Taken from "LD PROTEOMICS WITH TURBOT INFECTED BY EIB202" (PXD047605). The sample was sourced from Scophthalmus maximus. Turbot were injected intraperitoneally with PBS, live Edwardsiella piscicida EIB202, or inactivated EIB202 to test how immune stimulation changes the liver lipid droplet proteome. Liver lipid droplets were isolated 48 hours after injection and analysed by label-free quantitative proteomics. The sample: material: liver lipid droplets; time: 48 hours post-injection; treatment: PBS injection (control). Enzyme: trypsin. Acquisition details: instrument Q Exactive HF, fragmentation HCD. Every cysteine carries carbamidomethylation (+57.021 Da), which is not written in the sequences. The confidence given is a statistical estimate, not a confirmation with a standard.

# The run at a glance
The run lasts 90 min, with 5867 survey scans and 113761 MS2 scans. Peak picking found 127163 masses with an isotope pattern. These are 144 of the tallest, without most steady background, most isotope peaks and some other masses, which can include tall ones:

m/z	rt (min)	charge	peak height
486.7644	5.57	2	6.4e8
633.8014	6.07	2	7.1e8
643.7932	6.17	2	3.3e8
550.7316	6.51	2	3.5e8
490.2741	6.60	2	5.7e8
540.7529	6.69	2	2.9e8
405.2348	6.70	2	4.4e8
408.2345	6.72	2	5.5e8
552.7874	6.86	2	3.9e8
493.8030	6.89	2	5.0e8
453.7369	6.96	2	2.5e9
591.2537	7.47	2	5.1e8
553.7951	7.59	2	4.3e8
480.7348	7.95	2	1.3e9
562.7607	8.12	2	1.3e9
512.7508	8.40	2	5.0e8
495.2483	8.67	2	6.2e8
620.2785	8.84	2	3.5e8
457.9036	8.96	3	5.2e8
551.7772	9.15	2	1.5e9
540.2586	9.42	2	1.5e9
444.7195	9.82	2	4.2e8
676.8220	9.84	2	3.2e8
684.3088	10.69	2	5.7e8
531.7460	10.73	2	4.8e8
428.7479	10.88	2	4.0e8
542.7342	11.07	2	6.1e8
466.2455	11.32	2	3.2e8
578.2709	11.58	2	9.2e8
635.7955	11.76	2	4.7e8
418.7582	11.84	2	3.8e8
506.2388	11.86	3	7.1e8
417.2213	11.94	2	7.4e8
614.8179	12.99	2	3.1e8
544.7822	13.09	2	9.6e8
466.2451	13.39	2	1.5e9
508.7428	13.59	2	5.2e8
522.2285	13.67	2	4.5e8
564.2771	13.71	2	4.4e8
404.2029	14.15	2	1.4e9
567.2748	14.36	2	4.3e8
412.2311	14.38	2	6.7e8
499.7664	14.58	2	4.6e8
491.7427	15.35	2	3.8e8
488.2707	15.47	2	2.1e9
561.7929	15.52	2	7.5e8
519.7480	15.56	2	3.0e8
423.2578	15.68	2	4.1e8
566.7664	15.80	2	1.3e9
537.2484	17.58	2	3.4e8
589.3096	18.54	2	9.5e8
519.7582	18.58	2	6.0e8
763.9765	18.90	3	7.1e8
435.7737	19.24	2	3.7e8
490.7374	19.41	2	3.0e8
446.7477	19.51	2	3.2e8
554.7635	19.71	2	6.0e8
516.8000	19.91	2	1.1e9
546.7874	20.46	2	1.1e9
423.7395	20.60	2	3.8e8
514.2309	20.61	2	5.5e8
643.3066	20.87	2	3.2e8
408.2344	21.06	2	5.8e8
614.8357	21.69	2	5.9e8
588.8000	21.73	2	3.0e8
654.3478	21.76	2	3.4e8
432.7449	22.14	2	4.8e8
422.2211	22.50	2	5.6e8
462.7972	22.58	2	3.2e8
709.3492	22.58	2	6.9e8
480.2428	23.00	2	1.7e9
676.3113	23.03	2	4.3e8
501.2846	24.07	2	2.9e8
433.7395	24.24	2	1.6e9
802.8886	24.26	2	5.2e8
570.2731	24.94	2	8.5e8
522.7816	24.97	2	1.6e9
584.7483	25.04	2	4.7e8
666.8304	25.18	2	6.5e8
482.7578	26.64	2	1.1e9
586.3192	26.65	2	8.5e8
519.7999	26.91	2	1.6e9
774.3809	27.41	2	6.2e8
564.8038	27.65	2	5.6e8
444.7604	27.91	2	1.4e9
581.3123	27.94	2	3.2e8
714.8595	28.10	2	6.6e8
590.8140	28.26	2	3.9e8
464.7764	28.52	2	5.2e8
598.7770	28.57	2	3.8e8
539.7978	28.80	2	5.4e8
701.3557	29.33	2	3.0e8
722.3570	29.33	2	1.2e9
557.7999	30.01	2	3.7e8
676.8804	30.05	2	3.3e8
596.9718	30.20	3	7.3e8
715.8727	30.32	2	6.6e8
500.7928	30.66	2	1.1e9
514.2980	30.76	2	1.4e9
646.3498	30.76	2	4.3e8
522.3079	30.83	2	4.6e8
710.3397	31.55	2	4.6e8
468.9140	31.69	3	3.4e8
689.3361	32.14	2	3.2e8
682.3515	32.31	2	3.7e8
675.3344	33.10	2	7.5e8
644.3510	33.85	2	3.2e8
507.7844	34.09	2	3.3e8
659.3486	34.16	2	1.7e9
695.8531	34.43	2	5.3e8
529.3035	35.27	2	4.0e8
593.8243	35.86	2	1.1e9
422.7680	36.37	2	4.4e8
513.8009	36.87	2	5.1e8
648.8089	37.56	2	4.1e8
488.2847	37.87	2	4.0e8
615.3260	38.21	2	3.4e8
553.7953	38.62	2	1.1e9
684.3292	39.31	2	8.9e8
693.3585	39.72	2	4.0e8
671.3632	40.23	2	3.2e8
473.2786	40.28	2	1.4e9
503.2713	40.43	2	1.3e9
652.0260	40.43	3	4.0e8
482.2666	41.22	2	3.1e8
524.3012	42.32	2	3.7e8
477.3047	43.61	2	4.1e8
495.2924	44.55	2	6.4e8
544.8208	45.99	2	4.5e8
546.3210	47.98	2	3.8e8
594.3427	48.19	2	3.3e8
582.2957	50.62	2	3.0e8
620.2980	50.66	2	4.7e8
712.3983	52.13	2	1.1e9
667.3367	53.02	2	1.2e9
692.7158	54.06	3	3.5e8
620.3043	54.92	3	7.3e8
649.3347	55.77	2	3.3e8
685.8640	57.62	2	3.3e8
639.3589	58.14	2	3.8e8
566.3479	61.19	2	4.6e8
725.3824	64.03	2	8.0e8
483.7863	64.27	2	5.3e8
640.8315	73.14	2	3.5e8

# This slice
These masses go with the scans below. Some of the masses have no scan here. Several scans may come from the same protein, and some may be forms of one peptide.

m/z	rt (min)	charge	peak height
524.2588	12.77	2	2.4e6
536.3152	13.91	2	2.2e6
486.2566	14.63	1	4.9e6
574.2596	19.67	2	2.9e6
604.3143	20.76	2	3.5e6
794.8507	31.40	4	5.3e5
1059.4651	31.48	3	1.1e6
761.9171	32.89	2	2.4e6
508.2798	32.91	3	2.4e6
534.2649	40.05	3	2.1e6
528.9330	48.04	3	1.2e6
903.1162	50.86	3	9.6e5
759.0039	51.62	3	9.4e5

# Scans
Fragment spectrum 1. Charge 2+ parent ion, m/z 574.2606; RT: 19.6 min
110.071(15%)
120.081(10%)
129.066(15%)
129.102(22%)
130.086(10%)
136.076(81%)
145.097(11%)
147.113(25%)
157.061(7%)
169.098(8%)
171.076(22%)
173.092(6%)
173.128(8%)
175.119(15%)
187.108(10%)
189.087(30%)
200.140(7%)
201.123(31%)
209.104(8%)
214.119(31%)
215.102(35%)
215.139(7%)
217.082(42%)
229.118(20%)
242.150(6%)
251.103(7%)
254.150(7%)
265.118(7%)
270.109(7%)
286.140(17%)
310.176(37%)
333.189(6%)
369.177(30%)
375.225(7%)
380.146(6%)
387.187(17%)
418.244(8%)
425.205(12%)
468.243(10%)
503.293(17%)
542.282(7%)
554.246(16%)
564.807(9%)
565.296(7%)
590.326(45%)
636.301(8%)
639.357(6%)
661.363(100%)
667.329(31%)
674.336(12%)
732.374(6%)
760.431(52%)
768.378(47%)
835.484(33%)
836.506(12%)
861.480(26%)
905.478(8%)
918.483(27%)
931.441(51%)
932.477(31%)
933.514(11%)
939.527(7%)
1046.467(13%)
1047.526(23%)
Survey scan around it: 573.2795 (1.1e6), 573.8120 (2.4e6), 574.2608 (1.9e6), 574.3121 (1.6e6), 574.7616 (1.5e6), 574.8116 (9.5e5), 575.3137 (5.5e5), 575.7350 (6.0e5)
Peak assignments: 147.113 [y1 +K] | 310.176 [y2 +Y] | 425.205 [y3 +D] | 554.246 [y4 +E] | 667.329 [y5 +L] | 768.378 [y6 +T] | 931.441 [y7 +Y] | 1046.467 [y8 +D] | 217.082 [b2 +TD] | 380.146 [b3 +Y] | 129.102 [y1-H2O] | 130.086 [y1-NH3] | 189.087 [a2] | 136.076 [imm Y]
Leading candidate: TDYTLEDYK
Match confidence: 99%
Source protein: Complement component C8 beta chain (SMAX5B_006435, A0A2U9BK84)
Probably co-isolated: VDATVASGLASR (2+), giving 175.119 [y1] | 215.102 [b2] | 286.140 [b3] | 333.189 [y3] | 387.187 [b4] | 503.293 [y5] | 590.326 [y6] | 661.363 [y7] | 760.431 [y8] | 861.480 [y9]

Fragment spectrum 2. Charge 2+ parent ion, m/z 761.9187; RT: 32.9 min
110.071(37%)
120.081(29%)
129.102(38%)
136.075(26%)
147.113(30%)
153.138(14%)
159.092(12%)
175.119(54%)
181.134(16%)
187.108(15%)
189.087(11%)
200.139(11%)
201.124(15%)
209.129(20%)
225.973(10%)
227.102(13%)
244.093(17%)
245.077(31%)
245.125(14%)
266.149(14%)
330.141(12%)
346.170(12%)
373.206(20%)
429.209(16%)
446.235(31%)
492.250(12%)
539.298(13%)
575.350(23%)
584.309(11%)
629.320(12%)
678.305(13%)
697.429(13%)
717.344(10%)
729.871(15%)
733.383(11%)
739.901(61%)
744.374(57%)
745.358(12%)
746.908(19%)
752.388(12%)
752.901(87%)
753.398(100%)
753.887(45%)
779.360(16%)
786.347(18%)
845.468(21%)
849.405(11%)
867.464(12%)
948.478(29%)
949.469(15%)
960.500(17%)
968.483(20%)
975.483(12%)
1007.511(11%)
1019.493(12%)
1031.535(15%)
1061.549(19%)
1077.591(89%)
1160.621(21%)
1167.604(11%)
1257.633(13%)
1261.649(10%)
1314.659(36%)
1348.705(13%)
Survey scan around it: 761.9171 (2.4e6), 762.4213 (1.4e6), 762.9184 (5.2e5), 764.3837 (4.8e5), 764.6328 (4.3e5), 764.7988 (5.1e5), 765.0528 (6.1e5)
Peak assignments: 175.119 [y1 +R] | 575.350 [y5] | 867.464 [y7 +YE] | 1077.591 [y9 +PL] | 539.298 [y9 2+] | 189.087 [b2 +ST] | 446.235 [b4 +TR] | 948.478 [b8] | 1061.549 [b9 +L] | 1160.621 [b10 +V] | 1348.705 [b12 +TS] | 245.125 [y2-NH3] | 346.170 [y3-NH3] | 429.209 [b4-NH3] | 752.901 [precursor-H2O 2+] | 753.398 [precursor-NH3 2+] | 136.075 [imm Y]
Leading candidate: STTRPLYELVTSR
Match confidence: 99%
Source protein: Complement component C8 beta chain (SMAX5B_006435, A0A2U9BK84)

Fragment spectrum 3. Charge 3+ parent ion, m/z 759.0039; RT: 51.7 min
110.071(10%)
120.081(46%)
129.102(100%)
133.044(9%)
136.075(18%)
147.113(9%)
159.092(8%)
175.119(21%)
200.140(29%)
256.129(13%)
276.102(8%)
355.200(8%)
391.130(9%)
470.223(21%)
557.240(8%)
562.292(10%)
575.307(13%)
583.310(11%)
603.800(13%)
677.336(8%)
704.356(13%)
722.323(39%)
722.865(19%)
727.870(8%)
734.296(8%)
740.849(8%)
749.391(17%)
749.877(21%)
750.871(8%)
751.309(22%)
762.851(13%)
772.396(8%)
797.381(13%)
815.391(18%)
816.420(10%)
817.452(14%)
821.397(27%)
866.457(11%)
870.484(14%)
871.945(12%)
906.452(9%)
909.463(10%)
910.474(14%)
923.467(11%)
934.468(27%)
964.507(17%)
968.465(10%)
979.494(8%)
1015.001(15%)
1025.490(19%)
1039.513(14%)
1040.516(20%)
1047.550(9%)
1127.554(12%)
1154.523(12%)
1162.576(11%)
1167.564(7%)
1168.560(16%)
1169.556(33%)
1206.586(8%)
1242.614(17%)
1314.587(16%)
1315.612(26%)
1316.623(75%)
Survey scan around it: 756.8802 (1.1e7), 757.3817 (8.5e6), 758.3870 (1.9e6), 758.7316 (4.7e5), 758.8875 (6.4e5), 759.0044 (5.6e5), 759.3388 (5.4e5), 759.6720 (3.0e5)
Peak assignments: 175.119 [y1 +R] | 562.292 [y5] | 722.323 [y6 +C] | 821.397 [y7 +V] | 968.465 [y8 +F] | 1025.490 [y9 +G] | 1154.523 [y10 +E] | 762.851 [y13 2+ +PLC] | 751.309 [b6] | 734.296 [b6-NH3] | 557.240 [int(PLCEG)] | 120.081 [imm F] | 133.044 [imm C(cam)]
Leading candidate: FTCDNIPLCEGFVCTQTGR
Match confidence: 90%
Source protein: Complement component C8 beta chain (SMAX5B_006435, A0A2U9BK84)

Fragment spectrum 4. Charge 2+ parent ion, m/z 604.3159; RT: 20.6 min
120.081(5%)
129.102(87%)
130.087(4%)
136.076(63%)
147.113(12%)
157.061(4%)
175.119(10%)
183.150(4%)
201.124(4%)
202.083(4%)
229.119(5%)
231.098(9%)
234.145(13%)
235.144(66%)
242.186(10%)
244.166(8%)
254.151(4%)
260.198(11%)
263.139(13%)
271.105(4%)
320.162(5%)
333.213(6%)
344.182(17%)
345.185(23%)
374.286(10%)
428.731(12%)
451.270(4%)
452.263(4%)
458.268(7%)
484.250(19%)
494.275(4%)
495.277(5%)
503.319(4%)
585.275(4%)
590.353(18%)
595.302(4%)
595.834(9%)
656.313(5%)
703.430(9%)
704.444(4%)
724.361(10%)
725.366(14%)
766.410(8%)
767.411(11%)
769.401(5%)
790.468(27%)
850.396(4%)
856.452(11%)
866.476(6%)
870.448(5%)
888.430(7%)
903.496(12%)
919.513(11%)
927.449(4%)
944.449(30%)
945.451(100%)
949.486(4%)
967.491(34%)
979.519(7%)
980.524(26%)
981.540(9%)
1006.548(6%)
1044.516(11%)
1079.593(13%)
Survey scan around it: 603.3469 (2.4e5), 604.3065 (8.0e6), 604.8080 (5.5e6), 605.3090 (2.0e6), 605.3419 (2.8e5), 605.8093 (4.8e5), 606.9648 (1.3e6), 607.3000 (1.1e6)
Peak assignments: 147.113 [y1 +K] | 234.145 [y2 +S] | 333.213 [y3 +V] | 503.319 [y5 +GL] | 590.353 [y6 +S] | 703.430 [y7 +I] | 790.468 [y8 +S] | 919.513 [y9 +E] | 1006.548 [y10 +S] | 202.083 [b3 +GGS] | 129.102 [y1-H2O] | 130.087 [y1-NH3] | 271.105 [b4-H2O] | 595.302 [precursor-H2O 2+]
Leading candidate: GGSSESISGLVSK
Match confidence: 90%
Source protein: Complement component C8 beta chain (SMAX5B_006435, A0A2U9BK84)
Probably co-isolated: YVGYTEYGVR (2+), giving 175.119 [y1] | 263.139 [b2] | 320.162 [b3] | 494.275 [y4] | 724.361 [y6] | 944.449 [y8]

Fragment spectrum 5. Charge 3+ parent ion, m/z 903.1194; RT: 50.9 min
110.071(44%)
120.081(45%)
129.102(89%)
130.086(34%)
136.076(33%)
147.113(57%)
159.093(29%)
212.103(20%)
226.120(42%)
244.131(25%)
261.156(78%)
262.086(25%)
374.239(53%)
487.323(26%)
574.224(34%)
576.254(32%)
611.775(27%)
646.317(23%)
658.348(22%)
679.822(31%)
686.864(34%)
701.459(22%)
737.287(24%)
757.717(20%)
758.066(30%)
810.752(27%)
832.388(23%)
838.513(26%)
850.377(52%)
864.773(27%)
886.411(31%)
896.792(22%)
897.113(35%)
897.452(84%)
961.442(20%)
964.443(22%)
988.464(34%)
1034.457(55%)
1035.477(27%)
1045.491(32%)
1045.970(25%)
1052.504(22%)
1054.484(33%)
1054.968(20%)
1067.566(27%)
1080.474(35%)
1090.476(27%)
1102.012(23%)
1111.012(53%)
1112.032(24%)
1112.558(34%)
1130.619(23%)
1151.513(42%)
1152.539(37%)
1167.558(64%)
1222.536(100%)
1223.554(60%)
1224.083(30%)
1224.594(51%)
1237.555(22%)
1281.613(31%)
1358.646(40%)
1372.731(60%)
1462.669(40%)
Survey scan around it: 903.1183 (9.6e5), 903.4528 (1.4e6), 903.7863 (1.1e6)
Peak assignments: 147.113 [y1 +K] | 261.156 [y2 +N] | 374.239 [y3 +L] | 487.323 [y4 +I] | 701.459 [y6 +TI] | 838.513 [y7 +H] | 1130.619 [y9 +YE] | 658.348 [y11 2+ +GQ] | 1372.731 [y12 +G] | 686.864 [y12 2+] | 1067.566 [y19 2+] | 864.773 [y23 3+] | 574.224 [b5] | 737.287 [b6 +Y] | 850.377 [b7 +I] | 1080.474 [b9 +TE] | 1151.513 [b10 +A] | 576.254 [b10 2+] | 1222.536 [b11 +A] | 611.775 [b11 2+] | 1054.484 [b19 2+] | 1111.012 [b20 2+ +I] | 1167.558 [b21 2+ +I] | 1224.083 [b22 2+ +L] | 129.102 [y1-H2O] | 130.086 [y1-NH3] | 244.131 [y2-NH3] | 1045.970 [b19-NH3 2+] | 1102.012 [b20-H2O 2+] | 897.113 [precursor-H2O 3+] | 897.452 [precursor-NH3 3+] | 110.071 [imm H] | 136.076 [imm Y] | 1224.594 [b22 2+ isotope]
Leading candidate: DYGTHYITEAALGGQYEHTIILNK
Match confidence: 99%
Source protein: Complement component C8 beta chain (SMAX5B_006435, A0A2U9BK84)

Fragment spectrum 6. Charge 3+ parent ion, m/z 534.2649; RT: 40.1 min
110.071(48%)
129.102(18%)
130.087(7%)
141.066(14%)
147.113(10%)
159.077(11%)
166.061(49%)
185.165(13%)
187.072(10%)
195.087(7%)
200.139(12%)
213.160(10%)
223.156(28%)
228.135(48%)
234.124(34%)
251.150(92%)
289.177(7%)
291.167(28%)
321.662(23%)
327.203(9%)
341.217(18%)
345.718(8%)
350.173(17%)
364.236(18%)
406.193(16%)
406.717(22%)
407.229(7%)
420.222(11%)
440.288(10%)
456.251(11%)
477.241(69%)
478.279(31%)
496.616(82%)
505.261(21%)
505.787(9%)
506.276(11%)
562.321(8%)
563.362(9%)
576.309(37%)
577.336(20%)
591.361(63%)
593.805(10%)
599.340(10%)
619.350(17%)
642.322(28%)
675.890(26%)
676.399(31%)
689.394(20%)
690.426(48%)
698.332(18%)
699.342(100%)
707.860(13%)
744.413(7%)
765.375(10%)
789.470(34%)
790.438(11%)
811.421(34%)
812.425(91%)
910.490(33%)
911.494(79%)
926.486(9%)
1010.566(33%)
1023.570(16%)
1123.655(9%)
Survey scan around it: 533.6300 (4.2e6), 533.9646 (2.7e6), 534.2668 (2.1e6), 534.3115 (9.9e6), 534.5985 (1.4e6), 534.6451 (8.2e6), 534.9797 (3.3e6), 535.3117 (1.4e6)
Peak assignments: 926.486 [y7] | 593.805 [y9 2+ +M(ox)L] | 707.860 [y11 2+ +DL] | 765.375 [y12 2+ +D] | 187.072 [b2 +AD] | 699.342 [y11-NH3 2+] | 159.077 [a2] | 110.071 [imm H]
Leading candidate: ADDLM(ox)LHPEFLQR
Match confidence: 90%
Source protein: Complement component C8 beta chain (SMAX5B_006435, A0A2U9BK84)
Probably co-isolated: KPDIDEIVLVGGSTR (3+), giving 420.222 [y4] | 477.241 [y5] | 576.309 [y6] | 689.394 [y7] | 698.332 [b6] | 811.421 [b7] | 910.490 [b8] | 1023.570 [b9]

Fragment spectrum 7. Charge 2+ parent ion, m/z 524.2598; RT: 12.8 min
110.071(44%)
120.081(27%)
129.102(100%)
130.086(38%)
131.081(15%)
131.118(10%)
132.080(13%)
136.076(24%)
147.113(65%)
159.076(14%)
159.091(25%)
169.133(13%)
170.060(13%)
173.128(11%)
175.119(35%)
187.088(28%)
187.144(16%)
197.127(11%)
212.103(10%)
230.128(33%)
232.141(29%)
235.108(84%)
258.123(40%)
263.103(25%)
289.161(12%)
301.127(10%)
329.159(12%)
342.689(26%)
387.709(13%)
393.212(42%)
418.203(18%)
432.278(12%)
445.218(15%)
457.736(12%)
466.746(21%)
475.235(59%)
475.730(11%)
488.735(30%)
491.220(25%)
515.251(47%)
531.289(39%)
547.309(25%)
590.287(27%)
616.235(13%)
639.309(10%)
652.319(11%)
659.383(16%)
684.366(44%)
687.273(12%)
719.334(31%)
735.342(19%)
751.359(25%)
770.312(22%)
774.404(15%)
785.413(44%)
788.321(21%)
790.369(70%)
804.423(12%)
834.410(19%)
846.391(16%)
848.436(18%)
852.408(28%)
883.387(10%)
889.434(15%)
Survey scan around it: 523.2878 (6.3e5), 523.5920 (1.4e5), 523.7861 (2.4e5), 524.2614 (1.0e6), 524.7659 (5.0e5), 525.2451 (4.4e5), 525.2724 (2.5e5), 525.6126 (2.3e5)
Peak assignments: 147.113 [y1 +K] | 432.278 [y4 +ATL] | 547.309 [y5 +D] | 684.366 [y6 +H] | 342.689 [y6 2+] | 785.413 [y7 +T] | 393.212 [y7 2+] | 466.746 [y8 2+ +F] | 263.103 [b2 +DF] | 616.235 [b5 +THD] | 687.273 [b6 +A] | 788.321 [b7 +T] | 129.102 [y1-H2O] | 130.086 [y1-NH3] | 457.736 [y8-H2O 2+] | 770.312 [b7-H2O] | 883.387 [b8-H2O] | 235.108 [a2] | 515.251 [precursor-H2O 2+] | 110.071 [imm H] | 120.081 [imm F]
Leading candidate: DFTHDATLK
Match confidence: 99%
Source protein: Complement component C8 beta chain (SMAX5B_006435, A0A2U9BK84)

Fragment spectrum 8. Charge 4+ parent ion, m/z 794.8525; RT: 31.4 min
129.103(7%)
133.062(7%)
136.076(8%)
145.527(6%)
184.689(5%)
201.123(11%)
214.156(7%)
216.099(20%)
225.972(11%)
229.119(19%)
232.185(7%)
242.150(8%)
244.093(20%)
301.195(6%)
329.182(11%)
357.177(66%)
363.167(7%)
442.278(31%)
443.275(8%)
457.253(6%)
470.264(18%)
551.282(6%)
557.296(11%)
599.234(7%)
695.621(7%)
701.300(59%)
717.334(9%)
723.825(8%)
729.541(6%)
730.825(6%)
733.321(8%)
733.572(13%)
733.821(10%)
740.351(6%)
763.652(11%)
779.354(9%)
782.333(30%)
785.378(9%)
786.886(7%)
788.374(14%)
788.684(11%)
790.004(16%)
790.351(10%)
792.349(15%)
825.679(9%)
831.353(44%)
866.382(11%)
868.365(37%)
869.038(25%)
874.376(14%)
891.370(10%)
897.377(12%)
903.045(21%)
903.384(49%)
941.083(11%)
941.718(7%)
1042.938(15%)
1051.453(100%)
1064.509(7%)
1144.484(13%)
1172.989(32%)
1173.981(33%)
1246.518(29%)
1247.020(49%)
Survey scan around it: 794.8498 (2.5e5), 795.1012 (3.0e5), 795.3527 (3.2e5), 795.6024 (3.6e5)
Peak assignments: 442.278 [y4] | 717.334 [y6 +CD] | 788.374 [y7 +A] | 723.825 [y12 2+] | 792.349 [y13 2+ +H] | 1051.453 [y17 2+] | 701.300 [y17 3+] | 1144.484 [y19 2+ +GE] | 1172.989 [y20 2+ +G] | 782.333 [y20 3+] | 1246.518 [y21 2+ +F] | 831.353 [y21 3+] | 903.045 [y23 3+ +SQ] | 229.119 [b2 +LD] | 357.177 [b3 +Q] | 470.264 [b4 +L] | 557.296 [b5 +S] | 1042.938 [y17-NH3 2+] | 201.123 [a2] | 329.182 [a3] | 790.351 [precursor-H2O 4+] | 214.156 [int(QL-CO)] | 216.099 [int(SQ)] | 242.150 [int(QL)] | 244.093 [int(DQ)] | 363.167 [int(SQF)] | 903.384 [y23 3+ isotope] | 1247.020 [y21 2+ isotope]
Leading candidate: LDQLSQFGGEPCNFHDREEEACDVPAR
Match confidence: 99%
Source protein: Complement component C8 beta chain (SMAX5B_006435, A0A2U9BK84)

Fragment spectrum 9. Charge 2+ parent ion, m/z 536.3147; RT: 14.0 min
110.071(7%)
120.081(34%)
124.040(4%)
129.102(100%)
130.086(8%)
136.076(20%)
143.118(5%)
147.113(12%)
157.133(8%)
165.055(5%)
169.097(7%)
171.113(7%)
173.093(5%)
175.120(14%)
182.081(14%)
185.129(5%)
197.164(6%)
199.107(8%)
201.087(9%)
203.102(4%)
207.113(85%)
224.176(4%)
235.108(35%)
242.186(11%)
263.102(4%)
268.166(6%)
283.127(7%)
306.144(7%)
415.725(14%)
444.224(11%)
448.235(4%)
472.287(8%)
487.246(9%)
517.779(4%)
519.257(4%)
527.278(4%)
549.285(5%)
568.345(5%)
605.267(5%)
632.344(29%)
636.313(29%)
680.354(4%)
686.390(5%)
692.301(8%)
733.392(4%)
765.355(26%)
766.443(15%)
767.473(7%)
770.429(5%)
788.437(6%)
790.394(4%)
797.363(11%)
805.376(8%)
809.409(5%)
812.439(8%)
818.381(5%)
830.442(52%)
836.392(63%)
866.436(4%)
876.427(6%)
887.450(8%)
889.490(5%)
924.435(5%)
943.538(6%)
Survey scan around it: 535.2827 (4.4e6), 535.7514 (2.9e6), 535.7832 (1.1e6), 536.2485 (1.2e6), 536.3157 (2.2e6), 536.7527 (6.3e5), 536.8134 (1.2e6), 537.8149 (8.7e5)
Peak assignments: 147.113 [y1 +K] | 632.344 [y5] | 733.392 [y6 +T] | 830.442 [y7 +P] | 415.725 [y7 2+] | 943.538 [y8 +L] | 242.186 [b2 +KL] | 129.102 [y1-H2O] | 130.086 [y1-NH3] | 568.345 [y5-CH4SO] | 766.443 [y7-CH4SO] | 812.439 [y7-H2O] | 224.176 [b2-H2O]
Leading candidate: KLPTPQLM(ox)K
Match confidence: 99%
Source protein: Complement component C8 beta chain (SMAX5B_006435, A0A2U9BK84)
Probably co-isolated: SFAESTCIR (2+), giving 175.120 [y1] | 235.108 [b2] | 306.144 [b3] | 448.235 [y3] | 549.285 [y4] | 636.313 [y5] | 765.355 [y6] | 836.392 [y7]

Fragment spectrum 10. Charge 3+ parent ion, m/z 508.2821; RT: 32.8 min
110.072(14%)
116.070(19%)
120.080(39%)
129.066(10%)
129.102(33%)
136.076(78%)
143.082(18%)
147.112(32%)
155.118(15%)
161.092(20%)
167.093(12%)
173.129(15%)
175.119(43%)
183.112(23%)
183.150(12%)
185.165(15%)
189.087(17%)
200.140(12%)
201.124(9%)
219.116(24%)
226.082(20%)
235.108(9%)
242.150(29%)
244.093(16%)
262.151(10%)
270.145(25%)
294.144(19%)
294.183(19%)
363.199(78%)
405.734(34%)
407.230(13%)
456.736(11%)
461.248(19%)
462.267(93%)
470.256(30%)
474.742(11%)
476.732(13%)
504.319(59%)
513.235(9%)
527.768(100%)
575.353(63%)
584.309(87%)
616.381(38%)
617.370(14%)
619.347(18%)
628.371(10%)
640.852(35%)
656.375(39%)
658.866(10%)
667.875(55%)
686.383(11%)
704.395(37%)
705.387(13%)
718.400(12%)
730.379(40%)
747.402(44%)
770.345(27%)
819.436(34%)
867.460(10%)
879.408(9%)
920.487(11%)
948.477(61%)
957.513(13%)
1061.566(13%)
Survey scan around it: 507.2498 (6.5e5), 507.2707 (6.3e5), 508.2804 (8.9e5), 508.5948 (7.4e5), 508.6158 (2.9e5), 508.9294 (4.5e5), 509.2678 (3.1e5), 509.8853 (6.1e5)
Same neutral mass as scan 2, at another charge and at about the same time. Shared peaks include scan 2's b2, b8, b9, y1, y5 and y7.
Peak assignments: 175.119 [y1 +R] | 262.151 [y2 +S] | 363.199 [y3 +T] | 462.267 [y4 +V] | 575.353 [y5 +L] | 704.395 [y6 +E] | 867.460 [y7 +Y] | 667.875 [y11 2+] | 718.400 [y12 2+ +T] | 189.087 [b2 +ST] | 656.375 [b6] | 819.436 [b7 +Y] | 948.477 [b8 +E] | 474.742 [b8 2+] | 1061.566 [b9 +L] | 686.383 [y6-H2O] | 658.866 [y11-H2O 2+] | 161.092 [a2] | 920.487 [a8] | 136.076 [imm Y]
Leading candidate: STTRPLYELVTSR
Match confidence: 90%
Source protein: Complement component C8 beta chain (SMAX5B_006435, A0A2U9BK84)

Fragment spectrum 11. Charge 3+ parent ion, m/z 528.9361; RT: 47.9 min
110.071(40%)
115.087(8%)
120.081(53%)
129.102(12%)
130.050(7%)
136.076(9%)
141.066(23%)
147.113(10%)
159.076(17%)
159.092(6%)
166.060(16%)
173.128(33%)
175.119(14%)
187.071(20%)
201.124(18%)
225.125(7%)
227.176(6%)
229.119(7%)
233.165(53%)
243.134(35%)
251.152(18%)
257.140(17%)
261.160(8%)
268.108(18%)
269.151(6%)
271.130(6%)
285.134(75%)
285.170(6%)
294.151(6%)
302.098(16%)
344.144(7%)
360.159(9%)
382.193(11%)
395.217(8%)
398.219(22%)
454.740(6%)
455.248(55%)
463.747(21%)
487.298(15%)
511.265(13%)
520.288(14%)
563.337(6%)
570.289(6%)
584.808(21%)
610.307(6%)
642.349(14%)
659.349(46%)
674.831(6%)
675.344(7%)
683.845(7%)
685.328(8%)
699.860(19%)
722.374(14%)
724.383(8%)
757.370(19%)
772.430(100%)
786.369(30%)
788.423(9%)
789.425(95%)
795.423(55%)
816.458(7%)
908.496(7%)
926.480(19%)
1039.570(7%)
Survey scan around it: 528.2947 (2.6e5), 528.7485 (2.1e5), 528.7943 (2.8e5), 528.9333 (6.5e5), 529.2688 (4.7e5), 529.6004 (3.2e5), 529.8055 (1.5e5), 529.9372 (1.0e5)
Against scan 6, the neutral mass is about 15.99 Da lighter. Shared peaks include scan 6's b2 and y7. Shifted by that mass, divided by the ion's charge: that scan's y11 2+ to 699.860, y12 2+ to 757.370.
Peak assignments: 175.119 [y1 +R] | 789.425 [y6] | 395.217 [y6 2+] | 926.480 [y7 +H] | 463.747 [y7 2+] | 1039.570 [y8 +L] | 520.288 [y8 2+] | 642.349 [y10 2+ +LM] | 699.860 [y11 2+ +D] | 757.370 [y12 2+ +D] | 187.071 [b2 +AD] | 302.098 [b3 +D] | 675.344 [y5-NH3] | 454.740 [y7-H2O 2+] | 159.076 [a2] | 344.144 [int(DDL)] | 360.159 [int(DLM)] | 382.193 [int(MLH)] | 110.071 [imm H] | 120.081 [imm F]
Leading candidate: ADDLMLHPEFLQR
Match confidence: 90%
Source protein: Complement component C8 beta chain (SMAX5B_006435, A0A2U9BK84)

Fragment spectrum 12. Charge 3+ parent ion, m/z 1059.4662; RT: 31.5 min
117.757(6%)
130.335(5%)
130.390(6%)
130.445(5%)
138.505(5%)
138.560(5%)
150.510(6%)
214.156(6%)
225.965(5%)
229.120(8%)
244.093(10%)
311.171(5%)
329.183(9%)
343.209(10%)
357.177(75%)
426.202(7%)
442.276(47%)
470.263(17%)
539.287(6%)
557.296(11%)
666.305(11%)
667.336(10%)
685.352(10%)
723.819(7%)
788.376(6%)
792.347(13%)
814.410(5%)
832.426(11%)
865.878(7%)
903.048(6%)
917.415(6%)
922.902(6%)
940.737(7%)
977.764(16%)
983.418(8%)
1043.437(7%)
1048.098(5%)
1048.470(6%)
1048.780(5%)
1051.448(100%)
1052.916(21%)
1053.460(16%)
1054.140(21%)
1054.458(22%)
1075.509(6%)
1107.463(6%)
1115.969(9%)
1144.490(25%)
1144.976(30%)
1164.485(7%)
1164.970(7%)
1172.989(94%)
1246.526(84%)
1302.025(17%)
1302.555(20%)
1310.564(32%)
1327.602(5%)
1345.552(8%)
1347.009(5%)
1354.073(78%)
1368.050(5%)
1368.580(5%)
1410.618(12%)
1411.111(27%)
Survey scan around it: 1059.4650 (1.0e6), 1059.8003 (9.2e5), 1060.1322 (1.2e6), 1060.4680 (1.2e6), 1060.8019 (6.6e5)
The same neutral mass as scan 8, at another charge and at about the same time. Recurring here: scan 8's y4, y7, y12 2+, y13 2+, y17 2+, y19 2+, y20 2+ and y21 2+.
Peak assignments: 343.209 [y3 +PAR] | 442.276 [y4 +V] | 788.376 [y7 +ACD] | 917.415 [y8 +E] | 666.305 [y11 2+ +REE] | 723.819 [y12 2+ +D] | 792.347 [y13 2+ +H] | 922.902 [y15 2+ +NF] | 1051.448 [y17 2+ +PC] | 1115.969 [y18 2+ +E] | 1144.490 [y19 2+ +G] | 1172.989 [y20 2+ +G] | 1246.526 [y21 2+ +F] | 1354.073 [y23 2+ +SQ] | 1410.618 [y24 2+ +L] | 229.120 [b2 +LD] | 357.177 [b3 +Q] | 470.263 [b4 +L] | 557.296 [b5 +S] | 685.352 [b6 +Q] | 832.426 [b7 +F] | 1075.509 [b10 +GGE] | 865.878 [b15 2+] | 1310.564 [b22 2+] | 1368.050 [b23 2+ +D] | 1107.463 [y18-NH3 2+] | 1164.485 [y20-NH3 2+] | 1345.552 [y23-NH3 2+] | 539.287 [b5-H2O] | 667.336 [b6-H2O] | 814.410 [b7-H2O] | 1302.025 [b22-NH3 2+] | 329.183 [a3] | 1053.460 [precursor-H2O 3+] | 244.093 [int(DQ)] | 1411.111 [y24 2+ isotope]
Leading candidate: LDQLSQFGGEPCNFHDREEEACDVPAR
Match confidence: 99%
Source protein: Complement component C8 beta chain (SMAX5B_006435, A0A2U9BK84)

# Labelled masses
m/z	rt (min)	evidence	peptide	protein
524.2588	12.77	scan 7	DFTHDATLK	Complement component C8 beta chain (A0A2U9BK84)
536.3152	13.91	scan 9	KLPTPQLM(ox)K	Complement component C8 beta chain (A0A2U9BK84)
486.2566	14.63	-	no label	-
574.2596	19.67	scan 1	TDYTLEDYK	Complement component C8 beta chain (A0A2U9BK84)
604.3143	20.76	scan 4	GGSSESISGLVSK	Complement component C8 beta chain (A0A2U9BK84)
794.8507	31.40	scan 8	LDQLSQFGGEPCNFHDREEEACDVPAR	Complement component C8 beta chain (A0A2U9BK84)
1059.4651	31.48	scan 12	LDQLSQFGGEPCNFHDREEEACDVPAR	Complement component C8 beta chain (A0A2U9BK84)
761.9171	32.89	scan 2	STTRPLYELVTSR	Complement component C8 beta chain (A0A2U9BK84)
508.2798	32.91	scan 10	STTRPLYELVTSR	Complement component C8 beta chain (A0A2U9BK84)
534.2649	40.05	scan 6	ADDLM(ox)LHPEFLQR	Complement component C8 beta chain (A0A2U9BK84)
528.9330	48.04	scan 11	ADDLMLHPEFLQR	Complement component C8 beta chain (A0A2U9BK84)
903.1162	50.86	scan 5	DYGTHYITEAALGGQYEHTIILNK	Complement component C8 beta chain (A0A2U9BK84)
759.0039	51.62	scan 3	FTCDNIPLCEGFVCTQTGR	Complement component C8 beta chain (A0A2U9BK84)

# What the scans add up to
- Scans 1, 2, 3, 4, 5, 6, 7, 8, 9, 10, 11 and 12: 9 peptides of Complement component C8 beta chain (SMAX5B_006435, A0A2U9BK84). These scans cover residues 650-695, 871-883, 902-925, 931-939, 992-1013 and 1028-1049 of its 1154 residues.